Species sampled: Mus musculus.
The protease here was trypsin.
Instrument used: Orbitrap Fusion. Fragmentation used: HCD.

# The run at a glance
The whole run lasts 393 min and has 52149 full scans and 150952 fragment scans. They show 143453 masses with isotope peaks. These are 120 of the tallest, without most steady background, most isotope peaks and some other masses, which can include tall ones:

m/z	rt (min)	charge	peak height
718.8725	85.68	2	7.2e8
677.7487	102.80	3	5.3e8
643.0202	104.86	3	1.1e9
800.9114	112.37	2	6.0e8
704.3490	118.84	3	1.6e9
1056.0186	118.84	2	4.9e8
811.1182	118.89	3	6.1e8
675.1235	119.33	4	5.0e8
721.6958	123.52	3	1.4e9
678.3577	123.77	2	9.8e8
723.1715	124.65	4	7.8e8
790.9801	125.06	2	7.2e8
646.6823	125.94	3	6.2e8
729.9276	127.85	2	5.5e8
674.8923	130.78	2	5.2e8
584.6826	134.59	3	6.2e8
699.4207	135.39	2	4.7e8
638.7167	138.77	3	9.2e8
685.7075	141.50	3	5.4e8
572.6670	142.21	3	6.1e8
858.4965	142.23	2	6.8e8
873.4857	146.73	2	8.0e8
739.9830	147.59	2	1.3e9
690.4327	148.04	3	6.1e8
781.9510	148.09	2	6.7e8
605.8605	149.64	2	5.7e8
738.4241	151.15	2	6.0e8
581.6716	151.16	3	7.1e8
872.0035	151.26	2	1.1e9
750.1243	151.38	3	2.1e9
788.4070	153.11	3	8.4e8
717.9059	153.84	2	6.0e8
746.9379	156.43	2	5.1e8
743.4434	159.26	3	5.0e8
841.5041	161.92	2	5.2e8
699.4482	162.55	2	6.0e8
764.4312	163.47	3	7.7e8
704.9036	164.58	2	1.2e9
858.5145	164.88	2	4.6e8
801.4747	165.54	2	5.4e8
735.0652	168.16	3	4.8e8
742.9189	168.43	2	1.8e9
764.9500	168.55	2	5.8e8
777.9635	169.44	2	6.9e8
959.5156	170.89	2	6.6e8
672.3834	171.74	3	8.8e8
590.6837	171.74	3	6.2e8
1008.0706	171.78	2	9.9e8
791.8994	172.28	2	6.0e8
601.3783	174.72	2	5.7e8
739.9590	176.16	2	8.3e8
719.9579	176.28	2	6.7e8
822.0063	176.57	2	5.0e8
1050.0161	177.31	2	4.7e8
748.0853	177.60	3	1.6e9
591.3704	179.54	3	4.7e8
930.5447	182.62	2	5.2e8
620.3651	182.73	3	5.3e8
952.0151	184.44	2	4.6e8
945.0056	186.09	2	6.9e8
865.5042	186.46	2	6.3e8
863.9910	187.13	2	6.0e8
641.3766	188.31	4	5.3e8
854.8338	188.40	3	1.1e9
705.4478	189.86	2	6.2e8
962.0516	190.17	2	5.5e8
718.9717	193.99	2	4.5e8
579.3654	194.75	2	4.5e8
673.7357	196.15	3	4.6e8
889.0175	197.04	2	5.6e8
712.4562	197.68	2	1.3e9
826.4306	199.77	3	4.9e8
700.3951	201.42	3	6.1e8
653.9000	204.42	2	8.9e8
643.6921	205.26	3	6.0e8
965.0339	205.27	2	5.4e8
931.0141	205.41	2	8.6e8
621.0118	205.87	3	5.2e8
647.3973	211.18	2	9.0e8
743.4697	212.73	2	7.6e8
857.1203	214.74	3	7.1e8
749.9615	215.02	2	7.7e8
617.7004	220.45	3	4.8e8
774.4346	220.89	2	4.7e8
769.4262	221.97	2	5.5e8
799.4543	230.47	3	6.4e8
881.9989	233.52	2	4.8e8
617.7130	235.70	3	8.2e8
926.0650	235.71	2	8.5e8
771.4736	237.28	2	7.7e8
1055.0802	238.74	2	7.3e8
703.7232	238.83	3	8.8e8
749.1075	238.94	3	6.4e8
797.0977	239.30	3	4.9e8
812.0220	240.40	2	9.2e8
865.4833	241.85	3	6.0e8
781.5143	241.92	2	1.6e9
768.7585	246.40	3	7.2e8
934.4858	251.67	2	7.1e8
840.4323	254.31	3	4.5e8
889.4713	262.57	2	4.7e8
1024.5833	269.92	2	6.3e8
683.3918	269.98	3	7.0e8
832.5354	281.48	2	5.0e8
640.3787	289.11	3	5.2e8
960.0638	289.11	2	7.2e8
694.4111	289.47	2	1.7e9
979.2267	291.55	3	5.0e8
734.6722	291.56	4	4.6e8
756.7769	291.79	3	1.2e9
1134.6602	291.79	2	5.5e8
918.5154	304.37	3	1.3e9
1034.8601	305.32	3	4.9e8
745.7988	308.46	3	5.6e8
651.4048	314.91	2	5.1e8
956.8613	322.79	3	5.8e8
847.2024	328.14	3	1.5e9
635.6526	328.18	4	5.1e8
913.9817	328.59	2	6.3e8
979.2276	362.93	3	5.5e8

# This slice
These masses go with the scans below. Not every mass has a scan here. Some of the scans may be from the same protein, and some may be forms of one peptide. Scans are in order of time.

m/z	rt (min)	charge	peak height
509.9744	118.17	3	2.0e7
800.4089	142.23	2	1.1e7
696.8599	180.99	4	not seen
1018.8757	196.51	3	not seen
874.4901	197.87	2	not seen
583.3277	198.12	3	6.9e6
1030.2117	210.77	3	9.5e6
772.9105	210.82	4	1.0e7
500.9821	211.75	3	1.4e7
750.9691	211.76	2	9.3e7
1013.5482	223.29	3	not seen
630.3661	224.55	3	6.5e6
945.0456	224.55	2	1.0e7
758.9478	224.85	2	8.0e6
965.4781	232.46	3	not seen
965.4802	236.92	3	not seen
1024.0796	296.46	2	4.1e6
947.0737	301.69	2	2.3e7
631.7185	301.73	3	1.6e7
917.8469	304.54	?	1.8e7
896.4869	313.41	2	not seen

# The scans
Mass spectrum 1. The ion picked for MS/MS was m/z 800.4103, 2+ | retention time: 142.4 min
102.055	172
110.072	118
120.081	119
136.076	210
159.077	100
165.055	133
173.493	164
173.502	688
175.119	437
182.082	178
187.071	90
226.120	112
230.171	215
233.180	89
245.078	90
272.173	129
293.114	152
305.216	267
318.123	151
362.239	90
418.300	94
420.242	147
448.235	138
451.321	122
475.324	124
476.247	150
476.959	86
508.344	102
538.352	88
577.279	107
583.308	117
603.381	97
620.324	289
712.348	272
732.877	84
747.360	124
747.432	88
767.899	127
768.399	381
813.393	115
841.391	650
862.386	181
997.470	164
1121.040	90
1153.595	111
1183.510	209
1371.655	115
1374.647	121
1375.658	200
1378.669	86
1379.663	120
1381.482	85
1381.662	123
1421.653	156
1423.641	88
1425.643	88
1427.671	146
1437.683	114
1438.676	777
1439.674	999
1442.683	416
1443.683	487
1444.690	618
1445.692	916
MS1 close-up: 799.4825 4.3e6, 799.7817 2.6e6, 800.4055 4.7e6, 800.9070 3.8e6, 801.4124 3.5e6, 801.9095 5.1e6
What each peak is:
- immonium E, 102.055
- immonium F, 120.081
- y1, 175.119
- tag ion, 305.216
- y2-NH3, 318.123
- b1, 362.239
- y3, 448.235
- b2, 475.324
- y4, 577.279
- b3, 603.381
- b5, 747.432
Proposed peptides:
#1 (+304.21)-GLQGSFEELC(+57.02)R | 90%
Protein: Long-chain-fatty-acid--CoA ligase 1 (Acsl1, P41216)

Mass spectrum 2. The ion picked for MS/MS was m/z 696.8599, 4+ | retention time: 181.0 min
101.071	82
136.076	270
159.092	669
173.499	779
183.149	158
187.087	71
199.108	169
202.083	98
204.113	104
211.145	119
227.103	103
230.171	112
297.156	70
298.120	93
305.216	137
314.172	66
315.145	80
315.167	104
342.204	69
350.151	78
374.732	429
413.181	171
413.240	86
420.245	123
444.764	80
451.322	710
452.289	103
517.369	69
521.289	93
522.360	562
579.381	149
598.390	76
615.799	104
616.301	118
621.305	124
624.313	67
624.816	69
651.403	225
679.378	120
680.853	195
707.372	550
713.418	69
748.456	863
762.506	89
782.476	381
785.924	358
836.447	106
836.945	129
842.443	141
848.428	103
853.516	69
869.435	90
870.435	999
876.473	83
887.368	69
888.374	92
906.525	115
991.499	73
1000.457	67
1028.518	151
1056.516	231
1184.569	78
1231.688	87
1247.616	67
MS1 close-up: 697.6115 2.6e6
What each peak is:
- immonium Q, 101.071
- b2, 202.083
- b3-H2O, 297.156
- tag ion, 305.216
- b3, 315.167
- y1, 451.322
- y2, 579.381
- y7-NH3^2, 615.799
- y7-NH3^2+i, 616.301
- y7^2, 624.313
- y7^2+i, 624.816
- y8^2, 680.853
- y10^2, 785.924
- y11^2, 836.447
- y11^2+i, 836.945
- y4, 876.473
- b9, 887.368
- y5, 991.499
- b10, 1000.457
- y7, 1247.616
Proposed peptides:
#1 NSLC(+57.02)PSGGNILTPLLQQDC(+57.02)HQK(+304.21) | 99%
Protein: CD81 antigen (Cd81, P35762)

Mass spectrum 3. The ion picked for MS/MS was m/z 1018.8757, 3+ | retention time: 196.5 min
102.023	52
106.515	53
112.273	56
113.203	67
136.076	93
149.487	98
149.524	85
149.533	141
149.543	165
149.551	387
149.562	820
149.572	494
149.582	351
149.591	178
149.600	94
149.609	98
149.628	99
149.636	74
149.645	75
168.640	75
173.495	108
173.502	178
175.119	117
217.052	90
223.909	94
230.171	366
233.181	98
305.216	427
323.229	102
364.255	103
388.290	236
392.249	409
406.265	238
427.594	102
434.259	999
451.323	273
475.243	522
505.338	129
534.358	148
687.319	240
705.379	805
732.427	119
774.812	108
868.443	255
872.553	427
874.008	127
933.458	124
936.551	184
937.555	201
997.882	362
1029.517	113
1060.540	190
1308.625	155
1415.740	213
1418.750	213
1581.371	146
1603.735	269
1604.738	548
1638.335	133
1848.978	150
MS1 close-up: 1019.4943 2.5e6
What each peak is:
- immonium Y, 136.076
- tag ion, 305.216
- a1, 364.255
- b1, 392.249
- y1, 451.323
- y2-CH4SO, 534.358
- b4, 705.379
- b5, 868.443
- y5-CH4SO, 872.553
- y9^2, 874.008
- y5, 936.551
- y5+i, 937.555
- b9, 1308.625
Proposed peptides:
#1 (+304.21)-SPTDYPVEDAFC(+57.02)K(+304.21)PQLM(+15.99)K(+304.21) | 90%
Protein: Retinoic acid-induced protein 3 (Gprc5a, Q8BHL4)

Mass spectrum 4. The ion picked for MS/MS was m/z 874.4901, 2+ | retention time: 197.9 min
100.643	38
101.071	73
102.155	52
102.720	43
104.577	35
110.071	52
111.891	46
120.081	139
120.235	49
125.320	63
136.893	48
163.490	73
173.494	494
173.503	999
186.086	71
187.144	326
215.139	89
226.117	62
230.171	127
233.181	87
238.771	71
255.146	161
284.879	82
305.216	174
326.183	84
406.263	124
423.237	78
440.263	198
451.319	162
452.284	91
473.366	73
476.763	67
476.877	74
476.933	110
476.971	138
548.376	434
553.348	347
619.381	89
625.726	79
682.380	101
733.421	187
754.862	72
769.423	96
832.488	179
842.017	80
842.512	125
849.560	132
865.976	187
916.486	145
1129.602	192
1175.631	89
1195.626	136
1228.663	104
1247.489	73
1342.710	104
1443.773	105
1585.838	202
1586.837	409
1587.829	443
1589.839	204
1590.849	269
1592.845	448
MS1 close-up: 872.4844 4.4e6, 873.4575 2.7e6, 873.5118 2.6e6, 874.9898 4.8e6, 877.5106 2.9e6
What each peak is:
- immonium F, 120.081
- y2-NH3, 255.146
- tag ion, 305.216
- y3-NH3, 326.183
- b1, 406.263
- y4-NH3, 423.237
- y4, 440.263
- y5, 553.348
- b3, 619.381
- y6, 682.380
- b4, 733.421
- y7, 769.423
- b5, 832.488
- precursor-NH3^2, 865.976
- y8, 916.486
- y10, 1129.602
- b8, 1195.626
- y11, 1228.663
- y12, 1342.710
Proposed peptides:
#1 (+304.21)-TNVNVFSELPAPR | 99%
Protein: Retinoic acid-induced protein 3 (Gprc5a, Q8BHL4)

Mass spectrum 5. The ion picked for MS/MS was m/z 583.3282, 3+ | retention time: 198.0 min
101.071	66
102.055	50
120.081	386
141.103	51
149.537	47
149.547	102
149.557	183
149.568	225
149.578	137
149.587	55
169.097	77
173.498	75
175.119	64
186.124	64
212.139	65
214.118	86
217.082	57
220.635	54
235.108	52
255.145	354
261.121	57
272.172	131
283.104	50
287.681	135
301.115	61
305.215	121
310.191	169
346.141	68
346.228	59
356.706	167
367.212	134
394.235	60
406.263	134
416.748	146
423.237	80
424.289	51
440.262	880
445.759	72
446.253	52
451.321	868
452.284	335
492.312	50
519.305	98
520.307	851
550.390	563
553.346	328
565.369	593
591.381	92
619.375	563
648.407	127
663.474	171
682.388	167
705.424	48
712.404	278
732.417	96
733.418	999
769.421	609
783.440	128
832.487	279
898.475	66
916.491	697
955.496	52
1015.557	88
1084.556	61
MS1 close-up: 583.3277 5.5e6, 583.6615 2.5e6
Same neutral mass as scan 4, in a different charge state and at about the same time. Shared peaks include scan 4's b3, b4, b5, y4, y5, y6, y7 and y8.
What each peak is:
- immonium E, 102.055
- immonium F, 120.081
- internal-PA-CO, 141.103
- internal-PA, 169.097
- y1, 175.119
- internal-NV-CO, 186.124
- internal-NV, 214.118
- internal-SE, 217.082
- y4^2, 220.635
- internal-FS, 235.108
- y2-NH3, 255.145
- y2, 272.172
- tag ion, 305.215
- b1, 406.263
- y4-NH3, 423.237
- y4, 440.262
- a2, 492.312
- b2, 520.307
- y5, 553.346
- a3, 591.381
- b3, 619.375
- y6, 682.388
- a4, 705.424
- b4, 733.418
- y7, 769.421
- b5, 832.487
- y8-H2O, 898.475
- y8, 916.491
- y9, 1015.557
Proposed peptides:
#1 (+304.21)-TNVNVFSELPAPR | 99%
Protein: Retinoic acid-induced protein 3 (Gprc5a, Q8BHL4)

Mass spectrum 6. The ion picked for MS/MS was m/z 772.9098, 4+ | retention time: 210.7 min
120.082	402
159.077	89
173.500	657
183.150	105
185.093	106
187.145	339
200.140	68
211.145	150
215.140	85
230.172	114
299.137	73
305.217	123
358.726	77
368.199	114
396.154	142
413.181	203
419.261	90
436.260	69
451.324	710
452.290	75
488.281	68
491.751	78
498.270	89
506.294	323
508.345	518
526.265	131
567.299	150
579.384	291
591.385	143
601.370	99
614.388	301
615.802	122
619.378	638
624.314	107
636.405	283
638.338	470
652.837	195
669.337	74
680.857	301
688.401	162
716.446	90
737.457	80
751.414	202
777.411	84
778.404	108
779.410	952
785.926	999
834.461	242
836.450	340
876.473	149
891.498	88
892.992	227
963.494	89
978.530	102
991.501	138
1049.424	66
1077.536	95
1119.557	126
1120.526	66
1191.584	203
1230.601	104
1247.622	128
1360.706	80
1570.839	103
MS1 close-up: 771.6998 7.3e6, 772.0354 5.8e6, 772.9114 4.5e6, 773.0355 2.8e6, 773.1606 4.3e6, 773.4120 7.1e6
Relative to scan 2, this peptide measures about 304.20 Da heavier. Recurring here: scan 2's y1, y2, y5, y7, y7^2, y8^2, y10^2 and y11^2. Moved by the same mass: that scan's b2 to 506.294, b3 to 619.378, b9 to 1191.584.
What each peak is:
- internal-PL-CO, 183.150
- internal-PS, 185.093
- internal-LT-CO, 187.145
- internal-PL, 211.145
- internal-LT, 215.140
- internal-PSGG, 299.137
- tag ion, 305.217
- y3^2, 358.726
- internal-PSGGN, 413.181
- b1, 419.261
- y1, 451.324
- internal-PLLQ, 452.290
- b2-H2O, 488.281
- b2, 506.294
- internal-PSGGNI, 526.265
- y2, 579.384
- a3, 591.385
- b3-H2O, 601.370
- y7-NH3^2, 615.802
- b3, 619.378
- y7^2, 624.314
- y8^2, 680.857
- y3, 716.446
- a4, 751.414
- y10-NH3^2, 777.411
- b4, 779.410
- y10^2, 785.926
- y11^2, 836.450
- y12^2, 892.992
- b6, 963.494
- y5, 991.501
- b8, 1077.536
- y6, 1119.557
- b9, 1191.584
- y7-NH3, 1230.601
- y7, 1247.622
- y8, 1360.706
- y10, 1570.839
Proposed peptides:
#1 (+304.21)-NSLC(+57.02)PSGGNILTPLLQQDC(+57.02)HQK(+304.21) | 99%
Protein: CD81 antigen (Cd81, P35762)

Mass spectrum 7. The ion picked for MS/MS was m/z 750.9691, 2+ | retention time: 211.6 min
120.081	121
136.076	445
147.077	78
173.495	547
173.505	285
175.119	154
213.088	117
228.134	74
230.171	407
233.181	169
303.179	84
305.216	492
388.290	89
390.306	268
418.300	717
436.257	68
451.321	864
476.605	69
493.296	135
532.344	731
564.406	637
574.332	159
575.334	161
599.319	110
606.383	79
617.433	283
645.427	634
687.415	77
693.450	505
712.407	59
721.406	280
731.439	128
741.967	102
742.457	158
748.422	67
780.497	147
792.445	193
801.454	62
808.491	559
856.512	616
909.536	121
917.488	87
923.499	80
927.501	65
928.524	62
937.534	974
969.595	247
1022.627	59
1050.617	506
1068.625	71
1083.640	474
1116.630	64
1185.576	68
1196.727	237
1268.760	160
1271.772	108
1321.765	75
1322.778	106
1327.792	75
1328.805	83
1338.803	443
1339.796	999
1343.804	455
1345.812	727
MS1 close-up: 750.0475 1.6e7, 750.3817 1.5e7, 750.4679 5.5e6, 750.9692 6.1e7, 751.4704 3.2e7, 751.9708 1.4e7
What each peak is:
- immonium Y, 136.076
- internal-NL, 228.134
- tag ion, 305.216
- a1, 390.306
- b1, 418.300
- y1, 451.321
- b2, 532.344
- y2, 564.406
- a3, 617.433
- b3, 645.427
- y3, 693.450
- precursor-H2O^2, 741.967
- precursor-NH3^2, 742.457
- a4, 780.497
- b4, 808.491
- y4, 856.512
- a5, 909.536
- b5, 937.534
- y5, 969.595
- a6, 1022.627
- b6, 1050.617
- y6, 1083.640
Proposed peptides:
#1 (+304.21)-LNLYELK(+304.21) | 99%
Protein: Proteasome subunit beta type-3 (Psmb3, Q9R1P1)

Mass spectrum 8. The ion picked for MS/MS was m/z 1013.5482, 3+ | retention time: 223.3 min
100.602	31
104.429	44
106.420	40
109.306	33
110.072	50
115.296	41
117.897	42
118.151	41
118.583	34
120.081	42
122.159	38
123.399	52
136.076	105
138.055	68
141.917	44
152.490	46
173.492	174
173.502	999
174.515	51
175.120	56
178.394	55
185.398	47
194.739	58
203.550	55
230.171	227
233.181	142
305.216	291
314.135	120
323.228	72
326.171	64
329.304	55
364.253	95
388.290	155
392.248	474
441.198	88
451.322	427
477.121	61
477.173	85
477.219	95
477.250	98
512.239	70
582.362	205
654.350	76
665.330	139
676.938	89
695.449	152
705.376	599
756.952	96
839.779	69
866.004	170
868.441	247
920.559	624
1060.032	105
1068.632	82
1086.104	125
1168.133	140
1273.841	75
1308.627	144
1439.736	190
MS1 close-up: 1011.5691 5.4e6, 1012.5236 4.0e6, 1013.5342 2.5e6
Against scan 3, the neutral mass is about 15.98 Da lighter. Recurring here: scan 3's b1, b4, b5, b9 and y1. Moved by the same mass, divided by the ion's charge: scan 3's y5 to 920.559, y9^2 to 866.004.
What each peak is:
- immonium F, 120.081
- immonium Y, 136.076
- tag ion, 305.216
- internal-PTD, 314.135
- internal-PVE, 326.171
- a1, 364.253
- b1, 392.248
- internal-PVED, 441.198
- y1, 451.322
- internal-PVEDA, 512.239
- y2, 582.362
- y6^2, 676.938
- y3, 695.449
- b4, 705.376
- y7^2, 756.952
- y9^2, 866.004
- b5, 868.441
- y5, 920.559
- b13^2, 1060.032
- y13^2, 1086.104
- b9, 1308.627
Proposed peptides:
#1 (+304.21)-SPTDYPVEDAFC(+57.02)K(+304.21)PQLMK(+304.21) | 99%
Protein: Retinoic acid-induced protein 3 (Gprc5a, Q8BHL4)

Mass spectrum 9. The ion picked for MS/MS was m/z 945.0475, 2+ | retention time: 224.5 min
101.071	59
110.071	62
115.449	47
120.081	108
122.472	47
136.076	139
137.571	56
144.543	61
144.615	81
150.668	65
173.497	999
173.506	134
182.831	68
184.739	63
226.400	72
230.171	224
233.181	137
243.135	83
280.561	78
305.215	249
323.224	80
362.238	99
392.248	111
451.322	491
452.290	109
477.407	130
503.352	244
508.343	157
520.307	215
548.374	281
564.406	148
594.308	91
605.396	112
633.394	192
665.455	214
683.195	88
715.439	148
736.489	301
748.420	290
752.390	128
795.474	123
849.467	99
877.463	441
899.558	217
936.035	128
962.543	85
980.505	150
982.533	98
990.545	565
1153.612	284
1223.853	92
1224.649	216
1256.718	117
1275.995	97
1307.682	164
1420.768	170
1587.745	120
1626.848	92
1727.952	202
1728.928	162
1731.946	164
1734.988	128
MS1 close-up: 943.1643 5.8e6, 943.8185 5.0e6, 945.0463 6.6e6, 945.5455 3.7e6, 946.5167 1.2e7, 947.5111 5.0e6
What each peak is:
- immonium Q, 101.071
- immonium Y, 136.076
- internal-EL, 243.135
- tag ion, 305.215
- b1, 392.248
- y1, 451.322
- b2, 520.307
- y2, 564.406
- a3, 605.396
- b3, 633.394
- y3, 665.455
- y4, 736.489
- b4, 748.420
- a5, 849.467
- b5, 877.463
- y5, 899.558
- b6, 990.545
- b7, 1153.612
- b8, 1224.649
- y8, 1256.718
- b9-H2O, 1307.682
- b10-H2O, 1420.768
Proposed peptides:
#1 (+304.21)-SQIDELYATIK(+304.21) | 99%
Protein: Long-chain-fatty-acid--CoA ligase 1 (Acsl1, P41216)

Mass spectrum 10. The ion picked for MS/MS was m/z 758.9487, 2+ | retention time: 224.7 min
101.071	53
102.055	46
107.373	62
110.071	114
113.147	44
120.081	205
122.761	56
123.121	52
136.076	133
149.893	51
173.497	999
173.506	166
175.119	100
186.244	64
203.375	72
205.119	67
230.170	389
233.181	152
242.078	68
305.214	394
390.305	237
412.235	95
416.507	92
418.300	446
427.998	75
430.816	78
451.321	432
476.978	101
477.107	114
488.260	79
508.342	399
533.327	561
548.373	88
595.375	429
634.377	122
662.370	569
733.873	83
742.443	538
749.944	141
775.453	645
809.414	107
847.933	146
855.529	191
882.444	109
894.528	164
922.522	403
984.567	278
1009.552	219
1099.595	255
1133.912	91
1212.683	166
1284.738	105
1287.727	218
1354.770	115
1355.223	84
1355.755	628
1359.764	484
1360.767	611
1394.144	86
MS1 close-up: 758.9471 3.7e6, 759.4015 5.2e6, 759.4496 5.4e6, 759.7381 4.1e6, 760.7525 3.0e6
What each peak is:
- immonium E, 102.055
- immonium F, 120.081
- tag ion, 305.214
- a1, 390.305
- b1, 418.300
- y1, 451.321
- y2, 508.342
- b2, 533.327
- y3, 595.375
- a3, 634.377
- b3, 662.370
- y4, 742.443
- precursor-H2O^2, 749.944
- b4, 775.453
- y5, 855.529
- a5, 894.528
- b5, 922.522
- y6, 984.567
- b6, 1009.552
- y7, 1099.595
Proposed peptides:
#1 (+304.21)-IDELFSGK(+304.21) | 99%
Protein: CD81 antigen (Cd81, P35762)

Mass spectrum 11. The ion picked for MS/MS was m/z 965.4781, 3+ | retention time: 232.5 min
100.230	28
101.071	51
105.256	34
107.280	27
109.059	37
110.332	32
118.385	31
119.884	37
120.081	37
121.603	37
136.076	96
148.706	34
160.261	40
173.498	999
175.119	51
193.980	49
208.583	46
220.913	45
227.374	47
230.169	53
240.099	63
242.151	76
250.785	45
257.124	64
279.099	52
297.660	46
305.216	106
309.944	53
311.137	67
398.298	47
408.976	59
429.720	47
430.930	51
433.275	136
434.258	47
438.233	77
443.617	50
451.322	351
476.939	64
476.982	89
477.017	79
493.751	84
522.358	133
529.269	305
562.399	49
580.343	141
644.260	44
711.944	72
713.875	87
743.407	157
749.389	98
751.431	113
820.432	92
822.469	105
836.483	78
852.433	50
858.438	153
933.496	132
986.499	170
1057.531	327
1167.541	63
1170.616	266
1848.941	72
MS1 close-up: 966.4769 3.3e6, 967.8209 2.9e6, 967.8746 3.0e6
What each peak is:
- immonium Q, 101.071
- immonium F, 120.081
- immonium Y, 136.076
- tag ion, 305.216
- b1, 433.275
- y1, 451.322
- y2, 522.358
- b2, 580.343
- b3, 743.407
- y4, 751.431
- y5, 822.469
- b4, 858.438
- b5, 986.499
- b6, 1057.531
- y8, 1167.541
- b7, 1170.616
Proposed peptides:
#1 (+304.21)-QFYDQALQQAVMDDDANN(+0.98)AK(+304.21) | 70%
#2 (+304.21)-QFYDQALQQAVMDDDAN(+0.98)NAK(+304.21) | 25%
The fragments leave the site open.
Protein: CD81 antigen (Cd81, P35762)

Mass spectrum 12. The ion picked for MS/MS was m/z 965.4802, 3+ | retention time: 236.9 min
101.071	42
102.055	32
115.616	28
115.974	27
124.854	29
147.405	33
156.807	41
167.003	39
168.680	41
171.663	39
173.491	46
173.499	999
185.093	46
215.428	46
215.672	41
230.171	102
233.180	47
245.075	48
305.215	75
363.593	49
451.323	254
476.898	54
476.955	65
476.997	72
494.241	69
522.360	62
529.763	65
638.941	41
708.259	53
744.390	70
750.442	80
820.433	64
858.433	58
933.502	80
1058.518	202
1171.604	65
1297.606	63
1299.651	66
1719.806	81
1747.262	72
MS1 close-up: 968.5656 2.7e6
What each peak is:
- immonium Q, 101.071
- tag ion, 305.215
- y1, 451.323
- y2, 522.360
- b3, 744.390
- y4, 750.442
- b6, 1058.518
- b7, 1171.604
- y9, 1297.606
- b8, 1299.651
Proposed peptides:
#1 (+304.21)-Q(+0.98)FYDQALQQAVMDDDANNAK(+304.21) | 45%
#2 (+304.21)-QFYDQ(+0.98)ALQQAVMDDDANNAK(+304.21) | 45%
The fragments leave the site open.
Protein: CD81 antigen (Cd81, P35762)

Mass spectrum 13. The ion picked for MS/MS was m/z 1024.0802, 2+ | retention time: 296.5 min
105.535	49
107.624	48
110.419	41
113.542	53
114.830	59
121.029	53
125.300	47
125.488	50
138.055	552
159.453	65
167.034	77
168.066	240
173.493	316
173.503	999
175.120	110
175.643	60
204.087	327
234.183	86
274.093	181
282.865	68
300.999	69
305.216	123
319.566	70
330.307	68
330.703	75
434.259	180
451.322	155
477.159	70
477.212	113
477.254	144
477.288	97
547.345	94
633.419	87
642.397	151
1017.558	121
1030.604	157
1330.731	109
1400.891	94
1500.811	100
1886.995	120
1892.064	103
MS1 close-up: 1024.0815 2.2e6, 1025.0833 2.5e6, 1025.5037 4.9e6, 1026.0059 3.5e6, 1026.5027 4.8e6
What each peak is:
- y1, 175.120
- tag ion, 305.216
- b1, 434.259
- b2, 547.345
- y6, 642.397
- b7, 1017.558
- y9, 1030.604
- y12, 1330.731
- y14, 1500.811
Proposed peptides:
#1 (+304.21)-ELGLNADLFQPASLVR | 90%
Protein: E3 ubiquitin-protein ligase HECTD3 (Hectd3, Q3U487)

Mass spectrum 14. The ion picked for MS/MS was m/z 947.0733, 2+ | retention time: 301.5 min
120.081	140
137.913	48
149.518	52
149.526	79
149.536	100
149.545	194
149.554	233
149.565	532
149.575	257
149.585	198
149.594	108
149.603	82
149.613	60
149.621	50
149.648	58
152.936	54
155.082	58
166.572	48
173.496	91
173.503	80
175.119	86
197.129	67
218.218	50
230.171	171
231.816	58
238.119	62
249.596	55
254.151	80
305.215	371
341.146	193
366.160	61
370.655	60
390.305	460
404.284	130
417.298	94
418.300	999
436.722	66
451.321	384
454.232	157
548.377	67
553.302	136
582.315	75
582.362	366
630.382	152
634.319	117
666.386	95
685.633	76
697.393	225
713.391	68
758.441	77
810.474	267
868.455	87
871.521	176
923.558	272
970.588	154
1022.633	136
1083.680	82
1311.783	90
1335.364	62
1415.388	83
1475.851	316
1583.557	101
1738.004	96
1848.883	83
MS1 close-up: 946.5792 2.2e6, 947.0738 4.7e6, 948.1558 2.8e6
What each peak is:
- tag ion, 305.215
- internal-PDQ, 341.146
- a1, 390.305
- b1, 418.300
- y1, 451.321
- internal-PDQL, 454.232
- internal-PDQLV, 553.302
- y2, 582.362
- b3, 630.382
- internal-PDQLVI, 666.386
- y3, 697.393
- b4, 758.441
- y4, 810.474
- b5, 871.521
- y5, 923.558
- b6, 970.588
- y6, 1022.633
- b7, 1083.680
- b9, 1311.783
- y10, 1475.851
Proposed peptides:
#1 (+304.21)-IPDQLVILDMK(+304.21) | 99%
Protein: Transmembrane emp24 domain-containing protein 10 (Tmed10, Q9D1D4)

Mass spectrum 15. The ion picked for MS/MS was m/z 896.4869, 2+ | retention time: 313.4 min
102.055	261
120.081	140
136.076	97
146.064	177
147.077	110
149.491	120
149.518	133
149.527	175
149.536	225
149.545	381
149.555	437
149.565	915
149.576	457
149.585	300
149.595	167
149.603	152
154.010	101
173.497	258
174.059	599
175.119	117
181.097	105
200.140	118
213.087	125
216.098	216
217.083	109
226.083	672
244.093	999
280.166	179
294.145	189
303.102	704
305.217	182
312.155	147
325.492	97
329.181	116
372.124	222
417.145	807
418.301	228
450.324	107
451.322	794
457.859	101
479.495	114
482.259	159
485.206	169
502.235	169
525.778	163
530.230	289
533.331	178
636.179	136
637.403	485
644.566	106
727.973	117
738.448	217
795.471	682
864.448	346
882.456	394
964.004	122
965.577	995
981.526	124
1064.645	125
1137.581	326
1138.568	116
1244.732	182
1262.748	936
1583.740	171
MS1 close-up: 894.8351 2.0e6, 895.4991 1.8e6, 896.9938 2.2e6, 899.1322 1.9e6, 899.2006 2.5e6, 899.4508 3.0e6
What each peak is:
- immonium E, 102.055
- a1, 146.064
- b1, 174.059
- b2, 303.102
- tag ion, 305.217
- internal-GLGT, 329.181
- b3, 417.145
- y1, 451.322
- a4, 502.235
- b4, 530.230
- y2, 637.403
- y3, 738.448
- y4, 795.471
- y6, 965.577
- y7, 1064.645
- y9-H2O, 1244.732
- y9, 1262.748
Proposed peptides:
#1 (+42.01)-MENIPTVGLGTWK(+304.21) | 99%
Protein: 1,5-anhydro-D-fructose reductase (Akr1e2, Q9DCT1)

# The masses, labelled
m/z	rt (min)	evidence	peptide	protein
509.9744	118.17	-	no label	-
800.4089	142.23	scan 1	(+304.21)-GLQGSFEELC(+57.02)R	Acsl1
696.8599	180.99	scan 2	NSLC(+57.02)PSGGNILTPLLQQDC(+57.02)HQK(+304.21)	Cd81
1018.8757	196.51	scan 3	(+304.21)-SPTDYPVEDAFC(+57.02)K(+304.21)PQLM(+15.99)K(+304.21)	Gprc5a
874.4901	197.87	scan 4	(+304.21)-TNVNVFSELPAPR	Gprc5a
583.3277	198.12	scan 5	(+304.21)-TNVNVFSELPAPR	Gprc5a
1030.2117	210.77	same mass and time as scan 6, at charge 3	(+304.21)-NSLC(+57.02)PSGGNILTPLLQQDC(+57.02)HQK(+304.21)	Cd81
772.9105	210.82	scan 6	(+304.21)-NSLC(+57.02)PSGGNILTPLLQQDC(+57.02)HQK(+304.21)	Cd81
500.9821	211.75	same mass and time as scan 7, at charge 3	(+304.21)-LNLYELK(+304.21)	Psmb3
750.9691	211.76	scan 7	(+304.21)-LNLYELK(+304.21)	Psmb3
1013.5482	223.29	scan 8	(+304.21)-SPTDYPVEDAFC(+57.02)K(+304.21)PQLMK(+304.21)	Gprc5a
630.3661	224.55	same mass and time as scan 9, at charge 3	(+304.21)-SQIDELYATIK(+304.21)	Acsl1
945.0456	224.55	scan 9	(+304.21)-SQIDELYATIK(+304.21)	Acsl1
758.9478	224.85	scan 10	(+304.21)-IDELFSGK(+304.21)	Cd81
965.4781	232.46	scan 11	(+304.21)-QFYDQALQQAVMDDDANN(+0.98)AK(+304.21) (site uncertain)	Cd81
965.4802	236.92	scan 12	(+304.21)-Q(+0.98)FYDQALQQAVMDDDANNAK(+304.21) (site uncertain)	Cd81
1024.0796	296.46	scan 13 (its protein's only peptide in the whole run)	(+304.21)-ELGLNADLFQPASLVR	Hectd3 (rests on one peptide)
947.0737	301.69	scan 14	(+304.21)-IPDQLVILDMK(+304.21)	Tmed10
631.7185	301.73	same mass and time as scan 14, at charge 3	(+304.21)-IPDQLVILDMK(+304.21)	Tmed10
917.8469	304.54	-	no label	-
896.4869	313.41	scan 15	(+42.01)-MENIPTVGLGTWK(+304.21)	Akr1e2

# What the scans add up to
- Scans 1 and 9: 2 peptides of Long-chain-fatty-acid--CoA ligase 1 (Acsl1, P41216). These scans cover residues 617-627 and 688-698 of its 699 residues.
- Scans 2, 6, 10, 11 and 12: 3 peptides of CD81 antigen (Cd81, P35762). These scans cover residues 125-144 and 172-201 of its 236 residues.
- Scans 3, 4, 5 and 8: 2 peptides of Retinoic acid-induced protein 3 (Gprc5a, Q8BHL4). These scans cover residues 162-174 and 275-292 of its 356 residues.